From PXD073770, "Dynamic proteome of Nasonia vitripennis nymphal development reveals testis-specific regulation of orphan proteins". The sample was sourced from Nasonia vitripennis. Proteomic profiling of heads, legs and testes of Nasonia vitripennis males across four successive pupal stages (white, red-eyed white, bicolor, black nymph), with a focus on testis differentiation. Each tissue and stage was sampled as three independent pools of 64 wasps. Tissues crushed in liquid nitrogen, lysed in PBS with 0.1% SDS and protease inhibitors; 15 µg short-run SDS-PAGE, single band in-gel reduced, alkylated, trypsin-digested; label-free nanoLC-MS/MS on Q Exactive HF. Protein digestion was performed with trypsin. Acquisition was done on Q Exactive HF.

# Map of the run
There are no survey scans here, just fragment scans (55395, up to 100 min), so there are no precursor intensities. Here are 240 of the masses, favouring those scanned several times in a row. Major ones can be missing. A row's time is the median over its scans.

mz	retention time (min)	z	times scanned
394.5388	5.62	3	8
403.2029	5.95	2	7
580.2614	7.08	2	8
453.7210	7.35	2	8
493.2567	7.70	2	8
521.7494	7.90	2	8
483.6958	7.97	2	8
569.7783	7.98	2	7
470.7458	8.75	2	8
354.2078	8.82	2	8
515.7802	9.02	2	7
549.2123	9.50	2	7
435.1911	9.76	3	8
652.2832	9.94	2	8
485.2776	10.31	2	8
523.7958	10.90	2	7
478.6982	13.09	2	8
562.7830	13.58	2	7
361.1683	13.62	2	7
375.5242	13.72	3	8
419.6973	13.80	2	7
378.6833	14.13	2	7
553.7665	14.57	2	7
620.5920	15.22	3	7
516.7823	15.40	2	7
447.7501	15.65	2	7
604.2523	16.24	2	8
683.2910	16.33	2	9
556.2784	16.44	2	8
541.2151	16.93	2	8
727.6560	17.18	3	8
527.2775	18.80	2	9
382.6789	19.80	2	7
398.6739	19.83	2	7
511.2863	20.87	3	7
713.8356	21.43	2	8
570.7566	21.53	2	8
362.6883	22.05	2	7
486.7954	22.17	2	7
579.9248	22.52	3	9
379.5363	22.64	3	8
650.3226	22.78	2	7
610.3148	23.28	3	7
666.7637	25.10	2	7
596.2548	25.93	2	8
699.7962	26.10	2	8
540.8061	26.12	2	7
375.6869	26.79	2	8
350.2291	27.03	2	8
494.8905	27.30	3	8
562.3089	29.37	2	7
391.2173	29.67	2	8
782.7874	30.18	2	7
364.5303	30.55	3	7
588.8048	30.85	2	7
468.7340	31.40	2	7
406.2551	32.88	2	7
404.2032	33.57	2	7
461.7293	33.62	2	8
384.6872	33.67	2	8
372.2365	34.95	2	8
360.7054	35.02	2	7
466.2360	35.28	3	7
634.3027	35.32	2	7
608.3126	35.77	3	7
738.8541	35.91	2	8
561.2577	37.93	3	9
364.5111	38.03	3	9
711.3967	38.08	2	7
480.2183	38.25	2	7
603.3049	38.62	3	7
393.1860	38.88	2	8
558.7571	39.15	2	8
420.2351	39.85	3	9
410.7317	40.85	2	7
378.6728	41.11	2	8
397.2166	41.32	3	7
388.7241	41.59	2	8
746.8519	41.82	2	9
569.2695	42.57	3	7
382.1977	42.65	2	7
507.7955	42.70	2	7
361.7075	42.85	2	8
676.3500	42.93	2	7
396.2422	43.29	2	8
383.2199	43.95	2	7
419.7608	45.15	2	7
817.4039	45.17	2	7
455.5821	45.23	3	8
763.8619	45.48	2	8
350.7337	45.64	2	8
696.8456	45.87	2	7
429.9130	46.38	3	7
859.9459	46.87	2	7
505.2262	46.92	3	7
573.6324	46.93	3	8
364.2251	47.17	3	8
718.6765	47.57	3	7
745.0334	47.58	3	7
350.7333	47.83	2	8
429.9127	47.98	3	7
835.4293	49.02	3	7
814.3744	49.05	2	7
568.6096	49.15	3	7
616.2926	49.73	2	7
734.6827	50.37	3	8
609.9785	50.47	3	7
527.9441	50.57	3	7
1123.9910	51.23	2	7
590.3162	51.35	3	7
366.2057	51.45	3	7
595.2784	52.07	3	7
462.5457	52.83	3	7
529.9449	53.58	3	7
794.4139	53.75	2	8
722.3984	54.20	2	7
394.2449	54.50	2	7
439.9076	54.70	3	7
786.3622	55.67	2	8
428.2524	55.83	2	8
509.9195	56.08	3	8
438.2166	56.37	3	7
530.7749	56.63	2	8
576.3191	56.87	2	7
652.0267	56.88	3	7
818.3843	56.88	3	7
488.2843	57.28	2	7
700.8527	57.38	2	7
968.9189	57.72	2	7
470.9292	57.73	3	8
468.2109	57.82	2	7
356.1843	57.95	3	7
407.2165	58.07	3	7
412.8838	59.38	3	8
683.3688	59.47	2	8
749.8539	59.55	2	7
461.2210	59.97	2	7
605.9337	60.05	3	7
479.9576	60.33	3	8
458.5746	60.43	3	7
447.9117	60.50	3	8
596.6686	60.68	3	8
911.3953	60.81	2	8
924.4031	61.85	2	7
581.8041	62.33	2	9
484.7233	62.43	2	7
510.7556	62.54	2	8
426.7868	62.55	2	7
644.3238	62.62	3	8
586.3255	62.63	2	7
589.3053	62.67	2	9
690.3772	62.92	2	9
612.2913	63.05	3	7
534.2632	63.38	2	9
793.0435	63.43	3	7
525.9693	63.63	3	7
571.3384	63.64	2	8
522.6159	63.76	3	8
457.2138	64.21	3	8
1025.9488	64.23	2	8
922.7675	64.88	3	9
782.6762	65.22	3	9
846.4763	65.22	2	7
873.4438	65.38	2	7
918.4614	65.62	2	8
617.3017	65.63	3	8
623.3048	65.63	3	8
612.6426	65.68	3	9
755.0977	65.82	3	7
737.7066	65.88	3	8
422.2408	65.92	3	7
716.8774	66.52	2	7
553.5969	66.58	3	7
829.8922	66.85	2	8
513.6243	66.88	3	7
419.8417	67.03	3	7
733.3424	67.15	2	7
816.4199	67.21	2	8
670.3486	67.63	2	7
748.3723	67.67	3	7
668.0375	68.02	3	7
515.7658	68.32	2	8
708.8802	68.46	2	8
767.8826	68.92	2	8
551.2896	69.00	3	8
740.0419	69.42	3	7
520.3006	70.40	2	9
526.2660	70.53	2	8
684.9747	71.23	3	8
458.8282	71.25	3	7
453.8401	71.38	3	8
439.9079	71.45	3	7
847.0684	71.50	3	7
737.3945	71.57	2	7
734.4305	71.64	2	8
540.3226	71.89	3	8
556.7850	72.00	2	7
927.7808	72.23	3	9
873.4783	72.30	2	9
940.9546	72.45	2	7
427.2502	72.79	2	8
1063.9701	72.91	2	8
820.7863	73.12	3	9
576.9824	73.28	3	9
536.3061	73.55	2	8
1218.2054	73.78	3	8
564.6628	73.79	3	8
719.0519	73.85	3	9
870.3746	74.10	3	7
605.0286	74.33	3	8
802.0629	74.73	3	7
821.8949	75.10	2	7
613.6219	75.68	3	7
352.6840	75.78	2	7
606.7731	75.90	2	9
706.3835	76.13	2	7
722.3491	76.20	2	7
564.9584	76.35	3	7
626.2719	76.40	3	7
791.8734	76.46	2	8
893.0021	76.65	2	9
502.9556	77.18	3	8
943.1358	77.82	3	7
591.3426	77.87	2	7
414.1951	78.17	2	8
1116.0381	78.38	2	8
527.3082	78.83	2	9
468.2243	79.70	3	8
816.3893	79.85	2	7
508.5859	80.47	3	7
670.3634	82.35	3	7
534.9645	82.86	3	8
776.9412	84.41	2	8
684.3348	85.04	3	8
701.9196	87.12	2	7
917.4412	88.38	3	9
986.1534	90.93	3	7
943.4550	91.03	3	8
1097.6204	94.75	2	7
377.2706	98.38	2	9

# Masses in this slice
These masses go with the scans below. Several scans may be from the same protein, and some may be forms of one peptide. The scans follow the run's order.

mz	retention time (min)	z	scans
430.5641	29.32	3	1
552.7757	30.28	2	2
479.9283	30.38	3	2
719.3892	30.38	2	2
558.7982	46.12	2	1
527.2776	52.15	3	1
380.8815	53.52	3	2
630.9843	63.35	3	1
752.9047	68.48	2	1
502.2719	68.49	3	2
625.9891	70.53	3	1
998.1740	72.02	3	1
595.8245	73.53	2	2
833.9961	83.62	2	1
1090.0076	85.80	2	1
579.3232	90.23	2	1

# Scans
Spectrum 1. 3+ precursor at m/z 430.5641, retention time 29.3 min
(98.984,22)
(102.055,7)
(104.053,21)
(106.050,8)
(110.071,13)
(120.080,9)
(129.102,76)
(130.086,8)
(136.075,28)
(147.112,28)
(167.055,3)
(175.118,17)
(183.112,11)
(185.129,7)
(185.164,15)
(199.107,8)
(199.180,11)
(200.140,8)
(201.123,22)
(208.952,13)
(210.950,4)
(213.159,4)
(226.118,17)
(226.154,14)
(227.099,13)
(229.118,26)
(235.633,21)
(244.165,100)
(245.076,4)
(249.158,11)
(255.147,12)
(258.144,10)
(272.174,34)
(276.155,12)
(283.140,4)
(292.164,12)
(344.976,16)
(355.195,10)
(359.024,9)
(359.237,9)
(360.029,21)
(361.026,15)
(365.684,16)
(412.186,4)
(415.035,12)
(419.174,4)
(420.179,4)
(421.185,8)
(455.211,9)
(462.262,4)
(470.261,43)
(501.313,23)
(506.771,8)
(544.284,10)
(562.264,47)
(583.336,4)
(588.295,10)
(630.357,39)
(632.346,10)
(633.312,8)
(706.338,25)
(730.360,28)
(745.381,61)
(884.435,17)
Explained peaks:
| m/z | ion |
|---|---|
| 147.112 | y1+ |
| 244.165 | y2+ |
| 470.261 | y4+ |
| 235.633 | y4++ |
| 583.336 | y5+ |
| 884.435 | y8+ |
| 506.771 | y9++ |
| 588.295 | y10++ |
| 706.338 | b6+ |
| 129.102 | y1-H2O+ |
| 130.086 | y1-NH3+ |
| 226.154 | y2-H2O+ |
| 355.195 | y3-H2O+ |
| 249.158 | a2+ |
| 455.211 | int. DELP |
| 102.055 | E immonium |
| 136.075 | Y immonium |
Ranking:
* IYKGDELPEPK isolated at M+1 - confident
Source protein: GB1/RHD3-type G domain-containing protein (100123659, A0A7M7QWV9)

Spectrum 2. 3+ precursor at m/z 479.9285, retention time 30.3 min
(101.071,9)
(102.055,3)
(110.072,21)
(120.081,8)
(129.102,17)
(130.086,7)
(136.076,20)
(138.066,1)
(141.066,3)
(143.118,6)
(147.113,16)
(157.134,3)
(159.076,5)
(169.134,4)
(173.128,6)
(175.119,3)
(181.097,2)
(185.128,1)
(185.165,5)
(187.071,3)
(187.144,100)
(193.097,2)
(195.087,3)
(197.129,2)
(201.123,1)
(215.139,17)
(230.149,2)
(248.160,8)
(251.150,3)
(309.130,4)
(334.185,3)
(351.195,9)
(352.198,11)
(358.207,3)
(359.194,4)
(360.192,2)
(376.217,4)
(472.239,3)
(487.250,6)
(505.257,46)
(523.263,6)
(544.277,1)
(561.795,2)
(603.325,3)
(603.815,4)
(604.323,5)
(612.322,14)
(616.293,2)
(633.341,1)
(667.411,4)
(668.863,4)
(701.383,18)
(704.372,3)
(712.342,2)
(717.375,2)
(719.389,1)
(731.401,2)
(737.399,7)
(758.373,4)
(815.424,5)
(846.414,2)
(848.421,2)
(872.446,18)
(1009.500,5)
Explained peaks:
| m/z | ion |
|---|---|
| 147.113 | y1+ |
| 248.160 | y2+ |
| 376.217 | y3+ |
| 505.257 | y4+ |
| 604.323 | y5+ |
| 701.383 | y6+ |
| 351.195 | y6++ |
| 815.424 | y7+ |
| 872.446 | y8+ |
| 1009.500 | y9+ |
| 561.795 | y10++ |
| 612.322 | y11++ |
| 668.863 | y12++ |
| 215.139 | b2+ |
| 737.399 | b7+ |
| 129.102 | y1-H2O+ |
| 130.086 | y1-NH3+ |
| 230.149 | y2-H2O+ |
| 358.207 | y3-H2O+ |
| 359.194 | y3-NH3+ |
| 487.250 | y4-H2O+ |
| 603.815 | y11-NH3++ |
| 197.129 | b2-H2O+ |
| 719.389 | b7-H2O+ |
| 360.192 | b7-H2O++ |
| 523.263 | b10-NH3++ |
| 187.144 | a2+ |
| 195.087 | int. HG |
| 251.150 | int. LH |
| 309.130 | int. HGN |
| 334.185 | int. TLH-H2O |
| 352.198 | int. TLH |
| 101.071 | Q immonium |
| 102.055 | E immonium |
| 110.072 | H immonium |
Ranking:
* TLTLHGNPVEQTK - confident
Source protein: Leucine-rich repeat-containing protein 51 (100122582, A0A7M7G7C9)

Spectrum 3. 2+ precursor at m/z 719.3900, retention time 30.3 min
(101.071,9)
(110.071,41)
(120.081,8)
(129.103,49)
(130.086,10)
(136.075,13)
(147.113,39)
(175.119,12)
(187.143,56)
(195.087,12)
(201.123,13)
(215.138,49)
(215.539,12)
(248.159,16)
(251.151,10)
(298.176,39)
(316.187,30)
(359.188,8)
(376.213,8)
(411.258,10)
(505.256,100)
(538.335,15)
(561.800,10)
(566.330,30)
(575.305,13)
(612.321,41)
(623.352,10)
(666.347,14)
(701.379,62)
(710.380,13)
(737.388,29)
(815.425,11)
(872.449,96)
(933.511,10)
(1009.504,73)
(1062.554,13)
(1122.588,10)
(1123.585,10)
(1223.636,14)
The same neutral mass as scan 2, at another charge and at about the same time. Recurring here: that scan's y3+, y4+, y6+, y7+, y8+, y9+, y10++ and y11++.
Explained peaks:
| m/z | ion |
|---|---|
| 147.113 | y1+ |
| 248.159 | y2+ |
| 376.213 | y3+ |
| 505.256 | y4+ |
| 701.379 | y6+ |
| 815.425 | y7+ |
| 872.449 | y8+ |
| 1009.504 | y9+ |
| 1122.588 | y10+ |
| 561.800 | y10++ |
| 1223.636 | y11+ |
| 612.321 | y11++ |
| 215.138 | b2+ |
| 316.187 | b3+ |
| 566.330 | b5+ |
| 623.352 | b6+ |
| 737.388 | b7+ |
| 933.511 | b9+ |
| 1062.554 | b10+ |
| 129.103 | y1-H2O+ |
| 130.086 | y1-NH3+ |
| 359.188 | y3-NH3+ |
| 298.176 | b3-H2O+ |
| 411.258 | b4-H2O+ |
| 187.143 | a2+ |
| 538.335 | a5+ |
| 710.380 | parent-H2O++ |
| 195.087 | int. HG |
| 251.151 | int. LH |
| 101.071 | Q immonium |
| 110.071 | H immonium |
| 1123.585 | y10+ isotope |
Ranking:
* TLTLHGNPVEQTK - confident
Source protein: Leucine-rich repeat-containing protein 51 (100122582, A0A7M7G7C9)

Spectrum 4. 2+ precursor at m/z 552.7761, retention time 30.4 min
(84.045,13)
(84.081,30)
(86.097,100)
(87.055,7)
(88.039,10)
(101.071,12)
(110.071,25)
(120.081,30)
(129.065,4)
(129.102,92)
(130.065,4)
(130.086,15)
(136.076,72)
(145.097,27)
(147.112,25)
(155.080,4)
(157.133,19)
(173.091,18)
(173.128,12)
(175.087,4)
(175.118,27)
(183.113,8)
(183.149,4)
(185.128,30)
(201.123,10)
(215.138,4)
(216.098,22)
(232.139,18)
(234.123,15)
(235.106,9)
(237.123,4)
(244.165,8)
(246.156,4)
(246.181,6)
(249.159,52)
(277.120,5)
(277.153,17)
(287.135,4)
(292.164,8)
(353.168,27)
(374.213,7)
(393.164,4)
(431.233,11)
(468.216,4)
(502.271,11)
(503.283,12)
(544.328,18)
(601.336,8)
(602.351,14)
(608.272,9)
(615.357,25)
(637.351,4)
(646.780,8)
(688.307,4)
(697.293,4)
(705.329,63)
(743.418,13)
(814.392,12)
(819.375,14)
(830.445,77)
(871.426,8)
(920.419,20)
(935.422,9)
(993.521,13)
Explained peaks:
| m/z | ion |
|---|---|
| 175.118 | y1+ |
| 232.139 | y2+ |
| 608.272 | y5+ |
| 705.329 | y6+ |
| 353.168 | y6++ |
| 819.375 | y7+ |
| 920.419 | y8+ |
| 185.128 | b2+ |
| 688.307 | y6-NH3+ |
| 157.133 | a2+ |
| 287.135 | int. ATN |
| 86.097 | L/I immonium |
| 87.055 | N immonium |
| 88.039 | D immonium |
| 120.081 | F immonium |
Ranking:
* IATNPNFDGR - confident
Source protein: GB1/RHD3-type G domain-containing protein (100123659, A0A7M7QWV9)

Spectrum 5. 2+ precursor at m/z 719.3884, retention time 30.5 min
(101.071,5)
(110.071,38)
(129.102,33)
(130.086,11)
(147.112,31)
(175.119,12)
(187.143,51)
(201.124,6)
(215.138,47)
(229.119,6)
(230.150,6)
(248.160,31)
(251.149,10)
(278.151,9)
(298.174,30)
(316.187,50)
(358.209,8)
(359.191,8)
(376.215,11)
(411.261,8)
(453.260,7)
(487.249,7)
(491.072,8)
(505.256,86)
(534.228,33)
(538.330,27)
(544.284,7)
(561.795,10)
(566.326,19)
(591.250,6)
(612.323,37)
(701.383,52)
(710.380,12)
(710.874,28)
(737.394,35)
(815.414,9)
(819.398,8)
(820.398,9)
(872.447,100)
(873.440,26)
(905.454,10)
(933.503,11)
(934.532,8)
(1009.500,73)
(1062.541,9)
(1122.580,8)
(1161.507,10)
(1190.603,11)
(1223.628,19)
Same neutral mass as scan 2, in a different charge state and at about the same time. Shared peaks include scan 2's y3+, y4+, y6+, y7+, y8+, y9+, y10++ and y11++.
Explained peaks:
| m/z | ion |
|---|---|
| 147.112 | y1+ |
| 248.160 | y2+ |
| 376.215 | y3+ |
| 505.256 | y4+ |
| 701.383 | y6+ |
| 815.414 | y7+ |
| 872.447 | y8+ |
| 1009.500 | y9+ |
| 1122.580 | y10+ |
| 561.795 | y10++ |
| 1223.628 | y11+ |
| 612.323 | y11++ |
| 215.138 | b2+ |
| 316.187 | b3+ |
| 566.326 | b5+ |
| 737.394 | b7+ |
| 933.503 | b9+ |
| 1062.541 | b10+ |
| 1190.603 | b11+ |
| 129.102 | y1-H2O+ |
| 130.086 | y1-NH3+ |
| 230.150 | y2-H2O+ |
| 358.209 | y3-H2O+ |
| 359.191 | y3-NH3+ |
| 487.249 | y4-H2O+ |
| 298.174 | b3-H2O+ |
| 411.261 | b4-H2O+ |
| 187.143 | a2+ |
| 538.330 | a5+ |
| 710.380 | parent-H2O++ |
| 710.874 | parent-NH3++ |
| 251.149 | int. LH |
| 101.071 | Q immonium |
| 110.071 | H immonium |
Ranking:
* TLTLHGNPVEQTK - confident
Source protein: Leucine-rich repeat-containing protein 51 (100122582, A0A7M7G7C9)

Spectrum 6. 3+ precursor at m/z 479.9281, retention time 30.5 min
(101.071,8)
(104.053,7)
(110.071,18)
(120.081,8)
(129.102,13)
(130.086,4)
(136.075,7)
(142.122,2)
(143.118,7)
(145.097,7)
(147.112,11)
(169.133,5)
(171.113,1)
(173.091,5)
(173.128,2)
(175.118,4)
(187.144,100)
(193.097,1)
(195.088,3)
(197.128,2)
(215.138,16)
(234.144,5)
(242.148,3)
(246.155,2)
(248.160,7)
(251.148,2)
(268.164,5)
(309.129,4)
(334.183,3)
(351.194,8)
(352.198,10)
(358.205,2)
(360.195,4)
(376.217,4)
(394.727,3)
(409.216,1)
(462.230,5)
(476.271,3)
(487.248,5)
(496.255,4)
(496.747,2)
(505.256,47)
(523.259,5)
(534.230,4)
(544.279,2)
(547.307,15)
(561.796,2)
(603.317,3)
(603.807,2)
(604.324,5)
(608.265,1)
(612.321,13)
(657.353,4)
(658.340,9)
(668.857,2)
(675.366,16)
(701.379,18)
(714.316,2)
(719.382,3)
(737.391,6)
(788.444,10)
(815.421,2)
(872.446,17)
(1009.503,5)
The same neutral mass as scan 5, in a different charge state and at about the same time. Recurring here: that scan's y3+, y4+, y6+, y7+, y8+, y9+, y10++ and y11++.
Explained peaks:
| m/z | ion |
|---|---|
| 147.112 | y1+ |
| 248.160 | y2+ |
| 376.217 | y3+ |
| 505.256 | y4+ |
| 604.324 | y5+ |
| 701.379 | y6+ |
| 351.194 | y6++ |
| 815.421 | y7+ |
| 872.446 | y8+ |
| 1009.503 | y9+ |
| 561.796 | y10++ |
| 612.321 | y11++ |
| 668.857 | y12++ |
| 215.138 | b2+ |
| 737.391 | b7+ |
| 129.102 | y1-H2O+ |
| 130.086 | y1-NH3+ |
| 358.205 | y3-H2O+ |
| 487.248 | y4-H2O+ |
| 496.255 | y9-H2O++ |
| 496.747 | y9-NH3++ |
| 603.317 | y11-H2O++ |
| 603.807 | y11-NH3++ |
| 197.128 | b2-H2O+ |
| 719.382 | b7-H2O+ |
| 360.195 | b7-H2O++ |
| 409.216 | b8-NH3++ |
| 187.144 | a2+ |
| 195.088 | int. HG |
| 251.148 | int. LH |
| 309.129 | int. HGN |
| 334.183 | int. TLH-H2O |
| 352.198 | int. TLH |
| 101.071 | Q immonium |
| 110.071 | H immonium |
Ranking:
* TLTLHGNPVEQTK - confident
Source protein: Leucine-rich repeat-containing protein 51 (100122582, A0A7M7G7C9)
Likely interfering peptide: ATIQALESK, charge 2, m/z 480.77; its peaks: b2+ 173.091, y2+ 234.144, y4+ 476.271, y5+ 547.307, y6+ 675.366, y7+ 788.444

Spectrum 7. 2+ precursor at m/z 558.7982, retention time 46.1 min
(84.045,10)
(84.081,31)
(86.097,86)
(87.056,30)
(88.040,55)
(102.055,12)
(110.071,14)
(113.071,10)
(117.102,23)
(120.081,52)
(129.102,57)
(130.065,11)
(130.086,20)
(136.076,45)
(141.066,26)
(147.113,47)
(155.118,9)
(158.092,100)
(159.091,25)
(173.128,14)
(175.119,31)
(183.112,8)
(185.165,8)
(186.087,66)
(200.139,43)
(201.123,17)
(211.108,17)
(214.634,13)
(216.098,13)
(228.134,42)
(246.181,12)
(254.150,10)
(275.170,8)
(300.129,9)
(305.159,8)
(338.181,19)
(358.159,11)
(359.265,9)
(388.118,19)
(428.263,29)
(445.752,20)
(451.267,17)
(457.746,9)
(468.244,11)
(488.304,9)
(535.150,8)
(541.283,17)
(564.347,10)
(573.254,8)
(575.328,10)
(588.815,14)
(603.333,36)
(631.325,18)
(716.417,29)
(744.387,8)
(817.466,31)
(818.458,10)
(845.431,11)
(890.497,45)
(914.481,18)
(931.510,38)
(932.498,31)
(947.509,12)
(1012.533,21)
Explained peaks:
| m/z | ion |
|---|---|
| 147.113 | y1+ |
| 246.181 | y2+ |
| 359.265 | y3+ |
| 488.304 | y4+ |
| 603.333 | y5+ |
| 716.417 | y6+ |
| 817.466 | y7+ |
| 931.510 | y8+ |
| 186.087 | b2+ |
| 300.129 | b3+ |
| 129.102 | y1-H2O+ |
| 130.086 | y1-NH3+ |
| 914.481 | y8-NH3+ |
| 457.746 | y8-NH3++ |
| 87.056 | a1+ |
| 158.092 | a2+ |
| 358.159 | int. IDE |
| 84.045 | E-H2O immonium |
| 84.081 | K-NH3 immonium |
| 86.097 | L/I immonium |
| 88.040 | D immonium |
| 102.055 | E immonium |
Ranking:
* NANTIDELVK - confident
Source protein: Leucine-rich repeat-containing protein 51 (100122582, A0A7M7G7C9)

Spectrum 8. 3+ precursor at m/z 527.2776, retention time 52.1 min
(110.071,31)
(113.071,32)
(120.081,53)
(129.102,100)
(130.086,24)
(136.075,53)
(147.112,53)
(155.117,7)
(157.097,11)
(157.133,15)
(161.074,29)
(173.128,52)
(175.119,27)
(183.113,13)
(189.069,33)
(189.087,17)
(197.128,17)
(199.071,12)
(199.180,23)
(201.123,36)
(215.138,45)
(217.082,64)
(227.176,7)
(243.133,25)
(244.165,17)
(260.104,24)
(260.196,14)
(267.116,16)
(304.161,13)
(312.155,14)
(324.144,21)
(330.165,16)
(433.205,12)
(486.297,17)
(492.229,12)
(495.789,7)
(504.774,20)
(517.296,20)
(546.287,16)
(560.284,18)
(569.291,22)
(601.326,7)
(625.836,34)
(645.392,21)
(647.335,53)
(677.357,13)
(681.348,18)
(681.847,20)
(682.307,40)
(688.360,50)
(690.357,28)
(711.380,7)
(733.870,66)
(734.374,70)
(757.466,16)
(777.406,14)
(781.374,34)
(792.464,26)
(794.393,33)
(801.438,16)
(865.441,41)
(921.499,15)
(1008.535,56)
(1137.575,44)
Explained peaks:
| m/z | ion |
|---|---|
| 147.112 | y1+ |
| 260.196 | y2+ |
| 517.296 | y4+ |
| 645.392 | y5+ |
| 792.464 | y6+ |
| 921.499 | y7+ |
| 1008.535 | y8+ |
| 504.774 | y8++ |
| 1137.575 | y9+ |
| 569.291 | y9++ |
| 625.836 | y10++ |
| 690.357 | y11++ |
| 733.870 | y12++ |
| 201.123 | b2+ |
| 330.165 | b3+ |
| 129.102 | y1-H2O+ |
| 130.086 | y1-NH3+ |
| 560.284 | y9-H2O++ |
| 681.348 | y11-H2O++ |
| 681.847 | y11-NH3++ |
| 183.113 | b2-H2O+ |
| 312.155 | b3-H2O+ |
| 173.128 | a2+ |
| 120.081 | F immonium |
| 734.374 | y12++ isotope |
Ranking:
* LSEIESEFKEQLK - confident
Source protein: GB1/RHD3-type G domain-containing protein (100123659, A0A7M7QWV9)
Likely interfering peptide: GMAFTIEER, charge 2, m/z 527.25; its peaks: y1+ 175.119, b2+ 189.069, b3+ 260.104, y2+ 304.161, y3+ 433.205, y4+ 546.287, y5+ 647.335, y7+ 865.441

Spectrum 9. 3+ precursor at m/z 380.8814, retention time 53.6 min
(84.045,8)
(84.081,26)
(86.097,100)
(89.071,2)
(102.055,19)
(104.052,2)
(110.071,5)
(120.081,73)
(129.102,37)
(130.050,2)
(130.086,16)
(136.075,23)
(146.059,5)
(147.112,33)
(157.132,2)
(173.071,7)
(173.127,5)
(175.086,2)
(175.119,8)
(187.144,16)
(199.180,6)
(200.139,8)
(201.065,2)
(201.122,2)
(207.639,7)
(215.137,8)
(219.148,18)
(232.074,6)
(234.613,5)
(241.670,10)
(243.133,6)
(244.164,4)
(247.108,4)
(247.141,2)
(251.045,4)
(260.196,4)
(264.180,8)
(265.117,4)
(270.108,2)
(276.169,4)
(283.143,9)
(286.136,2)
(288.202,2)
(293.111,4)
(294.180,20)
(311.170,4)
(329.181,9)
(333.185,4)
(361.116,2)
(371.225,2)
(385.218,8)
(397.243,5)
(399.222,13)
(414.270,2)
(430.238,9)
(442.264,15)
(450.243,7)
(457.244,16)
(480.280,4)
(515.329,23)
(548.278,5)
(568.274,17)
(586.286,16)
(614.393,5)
Explained peaks:
| m/z | ion |
|---|---|
| 147.112 | y1+ |
| 294.180 | y2+ |
| 457.244 | y3+ |
| 586.286 | y4+ |
| 200.139 | b2+ |
| 329.181 | b3+ |
| 442.264 | b4+ |
| 129.102 | y1-H2O+ |
| 130.086 | y1-NH3+ |
| 276.169 | y2-H2O+ |
| 568.274 | y4-H2O+ |
| 311.170 | b3-H2O+ |
| 414.270 | a4+ |
| 215.137 | int. EL-CO |
| 243.133 | int. EL |
| 265.117 | int. EY-CO |
| 293.111 | int. EY |
| 371.225 | int. KEL |
| 84.045 | E-H2O immonium |
| 84.081 | K-NH3 immonium |
| 86.097 | L/I immonium |
| 102.055 | E immonium |
| 120.081 | F immonium |
| 136.075 | Y immonium |
Ranking:
* AKELLEYFK - confident
Source protein: GB1/RHD3-type G domain-containing protein (100123659, A0A7M7QWV9)

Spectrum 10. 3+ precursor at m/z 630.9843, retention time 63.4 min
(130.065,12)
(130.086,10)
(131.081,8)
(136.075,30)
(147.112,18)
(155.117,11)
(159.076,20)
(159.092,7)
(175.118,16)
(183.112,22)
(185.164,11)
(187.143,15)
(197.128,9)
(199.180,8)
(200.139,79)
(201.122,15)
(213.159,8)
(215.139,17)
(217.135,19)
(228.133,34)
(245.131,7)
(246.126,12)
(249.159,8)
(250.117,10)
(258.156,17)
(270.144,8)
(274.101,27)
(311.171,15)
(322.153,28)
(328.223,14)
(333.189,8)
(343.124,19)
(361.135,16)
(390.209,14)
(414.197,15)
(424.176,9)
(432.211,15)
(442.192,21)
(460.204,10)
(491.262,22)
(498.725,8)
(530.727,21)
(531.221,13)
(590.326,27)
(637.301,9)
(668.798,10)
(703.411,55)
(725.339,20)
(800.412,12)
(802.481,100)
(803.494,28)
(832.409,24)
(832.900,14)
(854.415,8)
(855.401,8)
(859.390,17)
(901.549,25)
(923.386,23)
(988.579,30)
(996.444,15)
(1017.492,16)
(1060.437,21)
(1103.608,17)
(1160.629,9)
Explained peaks:
| m/z | ion |
|---|---|
| 175.118 | y1+ |
| 322.153 | y2+ |
| 637.301 | y5+ |
| 923.386 | y8+ |
| 1060.437 | y9+ |
| 530.727 | y9++ |
| 668.798 | y11++ |
| 725.339 | y12++ |
| 832.409 | y14++ |
| 228.133 | b2+ |
| 258.156 | y2-CH4SO+ |
| 859.390 | y8-CH4SO+ |
| 996.444 | y9-CH4SO+ |
| 498.725 | y9-CH4SO++ |
| 800.412 | y14-CH4SO++ |
| 311.171 | b3-H2O+ |
| 200.139 | a2+ |
| 328.223 | int. LTI |
| 136.075 | Y immonium |
Ranking:
* NLTILYLHGNDISDM[Oxidation]R - confident
Source protein: Leucine-rich repeat-containing protein 51 (100122582, A0A7M7G7C9)
Likely interfering peptide: TGDSVVIVTGWK, charge 2, m/z 631.34; its peaks: y1+ 147.112, b2+ 159.076, b3+ 274.101, y2+ 333.189, b4+ 361.135, b5+ 460.204, y4+ 491.262, y5+ 590.326, y6+ 703.411, y7+ 802.481, y8+ 901.549, y9+ 988.579, y10+ 1103.608, y11+ 1160.629

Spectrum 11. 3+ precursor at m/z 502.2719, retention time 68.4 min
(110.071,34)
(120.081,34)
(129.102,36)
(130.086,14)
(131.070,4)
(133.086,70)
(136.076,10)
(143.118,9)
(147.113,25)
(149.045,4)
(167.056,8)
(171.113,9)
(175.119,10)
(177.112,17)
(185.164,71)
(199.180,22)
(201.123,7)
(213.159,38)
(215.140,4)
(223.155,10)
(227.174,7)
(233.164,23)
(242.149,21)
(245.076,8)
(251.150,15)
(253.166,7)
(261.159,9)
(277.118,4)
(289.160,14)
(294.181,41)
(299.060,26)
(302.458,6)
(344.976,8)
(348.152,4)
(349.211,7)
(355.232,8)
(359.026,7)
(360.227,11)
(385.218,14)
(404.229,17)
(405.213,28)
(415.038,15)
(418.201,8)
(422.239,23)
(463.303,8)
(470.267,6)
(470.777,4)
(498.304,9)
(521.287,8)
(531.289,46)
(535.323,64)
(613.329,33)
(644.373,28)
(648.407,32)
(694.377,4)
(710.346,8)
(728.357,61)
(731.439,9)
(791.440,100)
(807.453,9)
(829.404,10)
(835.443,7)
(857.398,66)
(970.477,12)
Explained peaks:
| m/z | ion |
|---|---|
| 147.113 | y1+ |
| 294.181 | y2+ |
| 422.239 | y3+ |
| 535.323 | y4+ |
| 648.407 | y5+ |
| 385.218 | b3+ |
| 498.304 | b4+ |
| 613.329 | b5+ |
| 728.357 | b6+ |
| 857.398 | b7+ |
| 970.477 | b8+ |
| 129.102 | y1-H2O+ |
| 130.086 | y1-NH3+ |
| 404.229 | y3-H2O+ |
| 405.213 | y3-NH3+ |
| 253.166 | b2-NH3+ |
| 710.346 | b6-H2O+ |
| 829.404 | a7+ |
| 355.232 | int. LLQ |
| 120.081 | F immonium |
Ranking:
* IRDLDDELLQFK - confident
Source protein: Leucine-rich repeat-containing protein 51 (100122582, A0A7M7G7C9)

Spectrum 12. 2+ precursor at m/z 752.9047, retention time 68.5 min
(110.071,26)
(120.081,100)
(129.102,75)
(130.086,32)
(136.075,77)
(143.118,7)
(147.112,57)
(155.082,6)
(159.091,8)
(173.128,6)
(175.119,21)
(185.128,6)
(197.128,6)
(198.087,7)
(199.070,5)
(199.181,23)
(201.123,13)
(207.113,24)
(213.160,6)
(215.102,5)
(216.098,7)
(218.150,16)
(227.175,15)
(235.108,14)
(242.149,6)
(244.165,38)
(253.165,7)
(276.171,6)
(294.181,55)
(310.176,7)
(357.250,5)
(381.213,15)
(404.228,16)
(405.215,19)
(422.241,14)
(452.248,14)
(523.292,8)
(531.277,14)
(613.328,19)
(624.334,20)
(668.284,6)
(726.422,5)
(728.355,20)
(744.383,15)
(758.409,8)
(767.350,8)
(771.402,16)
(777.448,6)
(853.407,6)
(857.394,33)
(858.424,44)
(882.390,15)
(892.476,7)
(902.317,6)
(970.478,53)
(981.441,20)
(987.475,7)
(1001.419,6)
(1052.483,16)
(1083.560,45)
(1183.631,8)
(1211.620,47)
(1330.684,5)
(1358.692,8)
Same neutral mass as scan 11, at another charge and at about the same time. Recurring here: that scan's b5+, b6+, b7+, b8+, y1+, y2+ and y3+.
Explained peaks:
| m/z | ion |
|---|---|
| 147.112 | y1+ |
| 294.181 | y2+ |
| 422.241 | y3+ |
| 777.448 | y6+ |
| 892.476 | y7+ |
| 613.328 | b5+ |
| 728.355 | b6+ |
| 857.394 | b7+ |
| 970.478 | b8+ |
| 1083.560 | b9+ |
| 1211.620 | b10+ |
| 1358.692 | b11+ |
| 129.102 | y1-H2O+ |
| 130.086 | y1-NH3+ |
| 276.171 | y2-H2O+ |
| 404.228 | y3-H2O+ |
| 405.215 | y3-NH3+ |
| 253.165 | b2-NH3+ |
| 1183.631 | a10+ |
| 744.383 | parent-NH3++ |
| 199.181 | int. LL-CO |
| 227.175 | int. LL |
| 242.149 | int. LQ |
| 120.081 | F immonium |
Ranking:
* IRDLDDELLQFK - confident
Source protein: Leucine-rich repeat-containing protein 51 (100122582, A0A7M7G7C9)
Likely interfering peptide: FGYYHVDVANTESFTAAYAK, charge 3, m/z 752.02; its peaks: y2+ 218.150, y3+ 381.213, y4+ 452.248, y6+ 624.334, b5+ 668.284, b6+ 767.350, y7+ 771.402, b8+ 981.441, y9+ 987.475, b9+ 1052.483

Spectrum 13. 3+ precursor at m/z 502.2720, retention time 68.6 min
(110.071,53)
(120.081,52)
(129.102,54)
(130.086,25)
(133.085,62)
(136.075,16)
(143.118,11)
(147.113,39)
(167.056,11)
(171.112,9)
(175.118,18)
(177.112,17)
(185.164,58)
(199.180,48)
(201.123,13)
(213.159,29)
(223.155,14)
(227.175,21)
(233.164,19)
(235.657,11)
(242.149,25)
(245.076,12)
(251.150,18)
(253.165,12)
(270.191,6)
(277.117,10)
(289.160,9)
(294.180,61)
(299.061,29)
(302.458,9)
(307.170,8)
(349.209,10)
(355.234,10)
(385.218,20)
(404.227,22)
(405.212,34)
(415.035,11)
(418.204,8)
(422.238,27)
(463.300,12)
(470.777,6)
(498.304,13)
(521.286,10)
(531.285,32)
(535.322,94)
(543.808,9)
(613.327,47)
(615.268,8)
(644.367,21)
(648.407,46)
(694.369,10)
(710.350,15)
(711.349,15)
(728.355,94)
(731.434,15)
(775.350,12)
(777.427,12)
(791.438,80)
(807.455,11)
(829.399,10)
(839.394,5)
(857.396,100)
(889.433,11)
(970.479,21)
Same precursor as scan 11 and at about the same time. Shared peaks include scan 11's b6+, b7+, b8+, y1+, y2+, y3+, y4+ and y5+.
Explained peaks:
| m/z | ion |
|---|---|
| 147.113 | y1+ |
| 294.180 | y2+ |
| 422.238 | y3+ |
| 535.322 | y4+ |
| 648.407 | y5+ |
| 270.191 | b2+ |
| 385.218 | b3+ |
| 498.304 | b4+ |
| 613.327 | b5+ |
| 307.170 | b5++ |
| 728.355 | b6+ |
| 857.396 | b7+ |
| 970.479 | b8+ |
| 129.102 | y1-H2O+ |
| 130.086 | y1-NH3+ |
| 404.227 | y3-H2O+ |
| 405.212 | y3-NH3+ |
| 253.165 | b2-NH3+ |
| 710.350 | b6-H2O+ |
| 829.399 | a7+ |
| 199.180 | int. LL-CO |
| 227.175 | int. LL |
| 242.149 | int. LQ |
| 245.076 | int. DE |
| 355.234 | int. LLQ |
| 120.081 | F immonium |
Ranking:
* IRDLDDELLQFK - confident
Source protein: Leucine-rich repeat-containing protein 51 (100122582, A0A7M7G7C9)

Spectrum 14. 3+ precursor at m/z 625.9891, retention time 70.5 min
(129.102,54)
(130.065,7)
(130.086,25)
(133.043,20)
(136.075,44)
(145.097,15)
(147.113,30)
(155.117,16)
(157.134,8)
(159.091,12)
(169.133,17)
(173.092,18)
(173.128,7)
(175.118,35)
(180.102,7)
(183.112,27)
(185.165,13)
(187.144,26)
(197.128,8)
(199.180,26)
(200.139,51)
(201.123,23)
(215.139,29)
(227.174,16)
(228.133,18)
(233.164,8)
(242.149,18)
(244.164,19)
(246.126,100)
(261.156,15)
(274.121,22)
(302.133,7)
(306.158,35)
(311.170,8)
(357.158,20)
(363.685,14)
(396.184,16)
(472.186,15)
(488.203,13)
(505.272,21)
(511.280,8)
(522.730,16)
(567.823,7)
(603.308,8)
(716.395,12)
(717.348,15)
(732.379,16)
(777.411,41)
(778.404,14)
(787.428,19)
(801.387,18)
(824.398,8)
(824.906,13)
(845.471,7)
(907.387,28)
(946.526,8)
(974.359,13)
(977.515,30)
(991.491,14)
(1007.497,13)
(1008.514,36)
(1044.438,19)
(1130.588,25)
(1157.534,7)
Explained peaks:
| m/z | ion |
|---|---|
| 175.118 | y1+ |
| 306.158 | y2+ |
| 907.387 | y8+ |
| 1044.438 | y9+ |
| 522.730 | y9++ |
| 1157.534 | y10+ |
| 717.348 | y12++ |
| 824.398 | y14++ |
| 228.133 | b2+ |
| 311.170 | b3-H2O+ |
| 200.139 | a2+ |
| 136.075 | Y immonium |
| 824.906 | y14++ isotope |
Ranking:
* NLTILYLHGNDISDMR isolated at M+1 - fairly confident
Source protein: Leucine-rich repeat-containing protein 51 (100122582, A0A7M7G7C9)

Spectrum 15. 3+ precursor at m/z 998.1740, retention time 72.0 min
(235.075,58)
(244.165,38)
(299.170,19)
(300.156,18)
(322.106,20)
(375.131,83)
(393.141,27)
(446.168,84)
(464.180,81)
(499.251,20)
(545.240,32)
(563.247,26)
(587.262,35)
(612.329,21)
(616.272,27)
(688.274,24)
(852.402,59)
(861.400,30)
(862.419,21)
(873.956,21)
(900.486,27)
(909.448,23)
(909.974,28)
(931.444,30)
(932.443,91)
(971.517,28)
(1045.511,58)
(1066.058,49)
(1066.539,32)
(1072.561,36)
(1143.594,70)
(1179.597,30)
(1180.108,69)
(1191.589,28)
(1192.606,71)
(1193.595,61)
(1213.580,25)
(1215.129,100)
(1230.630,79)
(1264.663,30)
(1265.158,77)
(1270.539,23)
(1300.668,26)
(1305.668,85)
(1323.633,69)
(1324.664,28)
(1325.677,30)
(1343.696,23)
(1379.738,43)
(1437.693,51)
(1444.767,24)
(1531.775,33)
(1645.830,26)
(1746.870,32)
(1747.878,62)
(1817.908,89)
Explained peaks:
| m/z | ion |
|---|---|
| 244.165 | y2+ |
| 900.486 | y9+ |
| 971.517 | y10+ |
| 1072.561 | y11+ |
| 1143.594 | y12+ |
| 1230.630 | y13+ |
| 1343.696 | y14+ |
| 1444.767 | y15+ |
| 1531.775 | y16+ |
| 1645.830 | y17+ |
| 1746.870 | y18+ |
| 873.956 | y18++ |
| 1817.908 | y19+ |
| 909.448 | y19++ |
| 1066.058 | y22++ |
| 1179.597 | y24++ |
| 1215.129 | y25++ |
| 1264.663 | y26++ |
| 235.075 | b2+ |
| 322.106 | b3+ |
| 393.141 | b4+ |
| 464.180 | b5+ |
| 563.247 | b6+ |
| 861.400 | b9+ |
| 932.443 | b10+ |
| 299.170 | y6-NH3++ |
| 375.131 | b4-H2O+ |
| 446.168 | b5-H2O+ |
| 499.251 | b6-CH4SO+ |
| 545.240 | b6-H2O+ |
| 616.272 | b7-H2O+ |
| 1180.108 | y24++ isotope |
| 1265.158 | y26++ isotope |
| 1747.878 | y18+ isotope |
Ranking:
* SM[Oxidation]SAAVAQVAEIATNSTLSATANATANGKPK isolated at M+1 - confident
Source protein: GB1/RHD3-type G domain-containing protein (100123659, A0A7M7QWV9)

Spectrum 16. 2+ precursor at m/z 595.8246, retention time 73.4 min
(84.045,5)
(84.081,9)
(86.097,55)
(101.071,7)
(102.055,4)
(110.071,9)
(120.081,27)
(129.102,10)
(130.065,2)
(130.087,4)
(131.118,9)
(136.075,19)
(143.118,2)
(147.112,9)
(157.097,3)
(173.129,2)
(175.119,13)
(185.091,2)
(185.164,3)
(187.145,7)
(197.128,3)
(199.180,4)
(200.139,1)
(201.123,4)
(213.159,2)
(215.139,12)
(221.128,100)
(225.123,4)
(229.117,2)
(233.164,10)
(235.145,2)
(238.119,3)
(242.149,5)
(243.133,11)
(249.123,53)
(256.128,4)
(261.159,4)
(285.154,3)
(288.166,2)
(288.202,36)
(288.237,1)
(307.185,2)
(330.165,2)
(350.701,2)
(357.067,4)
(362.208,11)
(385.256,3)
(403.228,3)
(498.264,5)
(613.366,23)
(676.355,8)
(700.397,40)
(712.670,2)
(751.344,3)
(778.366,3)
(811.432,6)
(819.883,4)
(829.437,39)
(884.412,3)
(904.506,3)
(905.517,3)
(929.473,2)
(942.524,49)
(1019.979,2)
Explained peaks:
| m/z | ion |
|---|---|
| 175.119 | y1+ |
| 288.202 | y2+ |
| 403.228 | y3+ |
| 613.366 | y5+ |
| 307.185 | y5++ |
| 700.397 | y6+ |
| 350.701 | y6++ |
| 829.437 | y7+ |
| 942.524 | y8+ |
| 249.123 | b2+ |
| 362.208 | b3+ |
| 811.432 | y7-H2O+ |
| 221.128 | a2+ |
| 157.097 | int. SP-CO |
| 185.091 | int. SP |
| 201.123 | int. ID-CO |
| 215.139 | int. LE-CO |
| 225.123 | int. LE-H2O |
| 229.117 | int. ID |
| 233.164 | int. FL-CO |
| 243.133 | int. LE |
| 261.159 | int. FL |
| 330.165 | int. LES |
| 84.045 | E-H2O immonium |
| 86.097 | L/I immonium |
| 102.055 | E immonium |
| 120.081 | F immonium |
Ranking:
* TFLESPIDLR - confident
Source protein: Leucine-rich repeat-containing protein 51 (100122582, A0A7M7G7C9)

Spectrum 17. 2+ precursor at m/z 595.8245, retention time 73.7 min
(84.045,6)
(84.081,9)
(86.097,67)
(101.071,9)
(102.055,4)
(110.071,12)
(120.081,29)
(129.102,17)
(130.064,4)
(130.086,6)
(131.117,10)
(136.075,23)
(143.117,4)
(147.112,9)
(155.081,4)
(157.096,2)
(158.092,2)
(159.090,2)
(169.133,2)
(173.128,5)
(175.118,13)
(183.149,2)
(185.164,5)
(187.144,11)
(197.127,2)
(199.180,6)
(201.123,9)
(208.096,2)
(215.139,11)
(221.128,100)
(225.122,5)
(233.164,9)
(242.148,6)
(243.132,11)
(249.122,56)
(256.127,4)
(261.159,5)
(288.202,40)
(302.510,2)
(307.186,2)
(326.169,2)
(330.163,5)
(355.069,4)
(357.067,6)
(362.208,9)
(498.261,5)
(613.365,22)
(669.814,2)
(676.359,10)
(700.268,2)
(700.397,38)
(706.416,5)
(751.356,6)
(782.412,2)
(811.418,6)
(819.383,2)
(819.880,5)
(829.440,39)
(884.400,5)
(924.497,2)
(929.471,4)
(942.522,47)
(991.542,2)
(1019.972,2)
Same precursor as scan 16 and at about the same time. Shared peaks include that scan's b3+, y1+, y2+, y5+, y5++, y6+, y7+ and y8+.
Explained peaks:
| m/z | ion |
|---|---|
| 175.118 | y1+ |
| 288.202 | y2+ |
| 613.365 | y5+ |
| 307.186 | y5++ |
| 700.397 | y6+ |
| 829.440 | y7+ |
| 942.522 | y8+ |
| 249.122 | b2+ |
| 362.208 | b3+ |
| 158.092 | y1-NH3+ |
| 221.128 | a2+ |
| 215.139 | int. LE-CO |
| 225.122 | int. LE-H2O |
| 233.164 | int. FL-CO |
| 243.132 | int. LE |
| 261.159 | int. FL |
| 326.169 | int. PID |
| 330.163 | int. LES |
| 84.045 | E-H2O immonium |
| 86.097 | L/I immonium |
| 102.055 | E immonium |
| 120.081 | F immonium |
Ranking:
* TFLESPIDLR - confident
Source protein: Leucine-rich repeat-containing protein 51 (100122582, A0A7M7G7C9)

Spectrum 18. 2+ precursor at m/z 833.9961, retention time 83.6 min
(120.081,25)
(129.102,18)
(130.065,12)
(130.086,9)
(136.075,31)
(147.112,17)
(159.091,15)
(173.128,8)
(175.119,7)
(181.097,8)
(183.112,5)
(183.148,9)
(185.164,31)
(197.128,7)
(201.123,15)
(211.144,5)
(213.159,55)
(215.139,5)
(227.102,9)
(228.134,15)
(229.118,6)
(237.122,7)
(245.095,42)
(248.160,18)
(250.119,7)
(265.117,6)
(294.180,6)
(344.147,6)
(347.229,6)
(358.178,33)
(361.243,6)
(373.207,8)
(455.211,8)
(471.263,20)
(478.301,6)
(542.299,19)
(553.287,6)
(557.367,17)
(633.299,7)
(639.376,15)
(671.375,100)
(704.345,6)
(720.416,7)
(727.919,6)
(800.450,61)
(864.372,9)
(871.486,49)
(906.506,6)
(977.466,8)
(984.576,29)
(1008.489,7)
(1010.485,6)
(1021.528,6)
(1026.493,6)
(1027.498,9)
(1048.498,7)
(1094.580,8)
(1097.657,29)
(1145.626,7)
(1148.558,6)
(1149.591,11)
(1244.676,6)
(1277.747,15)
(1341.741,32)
Explained peaks:
| m/z | ion |
|---|---|
| 147.112 | y1+ |
| 248.160 | y2+ |
| 347.229 | y3+ |
| 800.450 | y7+ |
| 871.486 | y8+ |
| 984.576 | y9+ |
| 1097.657 | y10+ |
| 1341.741 | y12+ |
| 671.375 | y12++ |
| 727.919 | y13++ |
| 213.159 | b2+ |
| 129.102 | y1-H2O+ |
| 130.086 | y1-NH3+ |
| 1277.747 | y12-CH4SO+ |
| 639.376 | y12-CH4SO++ |
| 185.164 | a2+ |
| 173.128 | int. VT-CO |
| 183.112 | int. VT-H2O |
| 183.148 | int. IP-CO |
| 201.123 | int. VT |
| 211.144 | int. IP |
| 227.102 | int. PE |
| 228.134 | int. NL |
| 245.095 | int. PM[Oxidation] |
| 358.178 | int. IPM[Oxidation] |
| 471.263 | int. LIPM[Oxidation] |
| 542.299 | int. PM[Oxidation]LLA |
Ranking:
* VLIPM[Oxidation]LLAPENLVTK - confident
Source protein: GB1/RHD3-type G domain-containing protein (100123659, A0A7M7QWV9)

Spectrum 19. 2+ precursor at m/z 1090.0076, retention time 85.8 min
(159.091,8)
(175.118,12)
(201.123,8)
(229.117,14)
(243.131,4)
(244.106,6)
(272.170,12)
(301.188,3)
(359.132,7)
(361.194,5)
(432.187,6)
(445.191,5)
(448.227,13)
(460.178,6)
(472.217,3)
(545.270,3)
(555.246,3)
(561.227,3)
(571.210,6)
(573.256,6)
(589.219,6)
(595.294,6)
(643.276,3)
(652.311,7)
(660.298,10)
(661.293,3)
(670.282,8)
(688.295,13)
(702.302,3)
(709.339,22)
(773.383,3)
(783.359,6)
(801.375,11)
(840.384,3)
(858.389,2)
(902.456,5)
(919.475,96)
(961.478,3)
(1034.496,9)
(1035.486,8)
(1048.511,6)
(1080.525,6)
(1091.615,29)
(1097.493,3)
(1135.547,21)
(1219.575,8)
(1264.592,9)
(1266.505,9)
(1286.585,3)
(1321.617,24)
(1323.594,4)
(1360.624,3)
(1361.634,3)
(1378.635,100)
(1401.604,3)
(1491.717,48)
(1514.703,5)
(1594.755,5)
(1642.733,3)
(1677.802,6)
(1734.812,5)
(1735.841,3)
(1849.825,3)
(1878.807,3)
Explained peaks:
| m/z | ion |
|---|---|
| 175.118 | y1+ |
| 361.194 | y2+ |
| 448.227 | y3+ |
| 595.294 | y4+ |
| 652.311 | y5+ |
| 709.339 | y6+ |
| 919.475 | y8+ |
| 1034.496 | y9+ |
| 1135.547 | y10+ |
| 1264.592 | y11+ |
| 1321.617 | y12+ |
| 1378.635 | y13+ |
| 1491.717 | y14+ |
| 1677.802 | y15+ |
| 1734.812 | y16+ |
| 1849.825 | y17+ |
| 229.117 | b2+ |
| 445.191 | b4+ |
| 688.295 | b6+ |
| 801.375 | b7+ |
| 858.389 | b8+ |
| 902.456 | y8-NH3+ |
| 1360.624 | y13-H2O+ |
| 670.282 | b6-H2O+ |
| 783.359 | b7-H2O+ |
| 840.384 | b8-H2O+ |
| 201.123 | a2+ |
| 660.298 | a6+ |
| 773.383 | a7+ |
| 244.106 | int. GW |
| 359.132 | int. DGW |
| 460.178 | int. TDGW |
| 472.217 | int. DGWL |
| 159.091 | W immonium |
| 1361.634 | y13-H2O+ isotope |
Ranking:
* VETDGWLGGETDPLGGFSWR - confident
Source protein: GB1/RHD3-type G domain-containing protein (100123659, A0A7M7QWV9)

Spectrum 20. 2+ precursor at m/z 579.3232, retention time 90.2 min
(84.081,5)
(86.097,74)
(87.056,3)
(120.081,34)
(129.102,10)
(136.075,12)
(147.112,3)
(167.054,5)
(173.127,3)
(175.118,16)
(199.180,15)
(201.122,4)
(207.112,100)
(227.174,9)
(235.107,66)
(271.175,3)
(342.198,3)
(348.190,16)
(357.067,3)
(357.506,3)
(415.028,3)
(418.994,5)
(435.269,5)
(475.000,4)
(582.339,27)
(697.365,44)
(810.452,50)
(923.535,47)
Explained peaks:
| m/z | ion |
|---|---|
| 175.118 | y1+ |
| 435.269 | y3+ |
| 582.339 | y4+ |
| 697.365 | y5+ |
| 810.452 | y6+ |
| 923.535 | y7+ |
| 235.107 | b2+ |
| 348.190 | b3+ |
| 271.175 | y2-NH3+ |
| 207.112 | a2+ |
| 199.180 | int. LL-CO |
| 227.174 | int. LL |
| 86.097 | L/I immonium |
| 120.081 | F immonium |
Ranking:
* SFLLDFFLR - confident
Source protein: GB1/RHD3-type G domain-containing protein (100123659, A0A7M7QWV9)

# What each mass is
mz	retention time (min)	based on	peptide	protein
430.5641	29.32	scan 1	IYKGDELPEPK isolated at M+1	GB1/RHD3-type G domain-containing protein (A0A7M7QWV9)
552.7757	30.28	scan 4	IATNPNFDGR	GB1/RHD3-type G domain-containing protein (A0A7M7QWV9)
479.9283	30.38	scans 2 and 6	TLTLHGNPVEQTK	Leucine-rich repeat-containing protein 51 (A0A7M7G7C9)
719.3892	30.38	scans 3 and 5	TLTLHGNPVEQTK	Leucine-rich repeat-containing protein 51 (A0A7M7G7C9)
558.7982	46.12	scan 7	NANTIDELVK	Leucine-rich repeat-containing protein 51 (A0A7M7G7C9)
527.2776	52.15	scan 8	LSEIESEFKEQLK	GB1/RHD3-type G domain-containing protein (A0A7M7QWV9)
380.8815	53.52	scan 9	AKELLEYFK	GB1/RHD3-type G domain-containing protein (A0A7M7QWV9)
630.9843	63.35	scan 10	NLTILYLHGNDISDM[Oxidation]R	Leucine-rich repeat-containing protein 51 (A0A7M7G7C9)
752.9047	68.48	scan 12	IRDLDDELLQFK	Leucine-rich repeat-containing protein 51 (A0A7M7G7C9)
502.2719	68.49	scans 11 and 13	IRDLDDELLQFK	Leucine-rich repeat-containing protein 51 (A0A7M7G7C9)
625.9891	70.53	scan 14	NLTILYLHGNDISDMR isolated at M+1	Leucine-rich repeat-containing protein 51 (A0A7M7G7C9)
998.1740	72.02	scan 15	SM[Oxidation]SAAVAQVAEIATNSTLSATANATANGKPK isolated at M+1	GB1/RHD3-type G domain-containing protein (A0A7M7QWV9)
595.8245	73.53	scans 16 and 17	TFLESPIDLR	Leucine-rich repeat-containing protein 51 (A0A7M7G7C9)
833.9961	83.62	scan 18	VLIPM[Oxidation]LLAPENLVTK	GB1/RHD3-type G domain-containing protein (A0A7M7QWV9)
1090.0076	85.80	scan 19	VETDGWLGGETDPLGGFSWR	GB1/RHD3-type G domain-containing protein (A0A7M7QWV9)
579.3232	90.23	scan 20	SFLLDFFLR	GB1/RHD3-type G domain-containing protein (A0A7M7QWV9)

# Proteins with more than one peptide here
- Scans 1, 4, 8, 9, 15, 18, 19 and 20: 8 peptides of GB1/RHD3-type G domain-containing protein (100123659, A0A7M7QWV9). These scans cover residues 173-181, 191-210, 373-410, 419-427, 432-442 and 627-657 of its 659 residues.
- Scans 2, 3, 5, 6, 7, 10, 11, 12, 13, 14, 16 and 17: 5 peptides of Leucine-rich repeat-containing protein 51 (100122582, A0A7M7G7C9). These scans cover residues 29-38, 82-91, 100-127 and 140-152 of its 194 residues.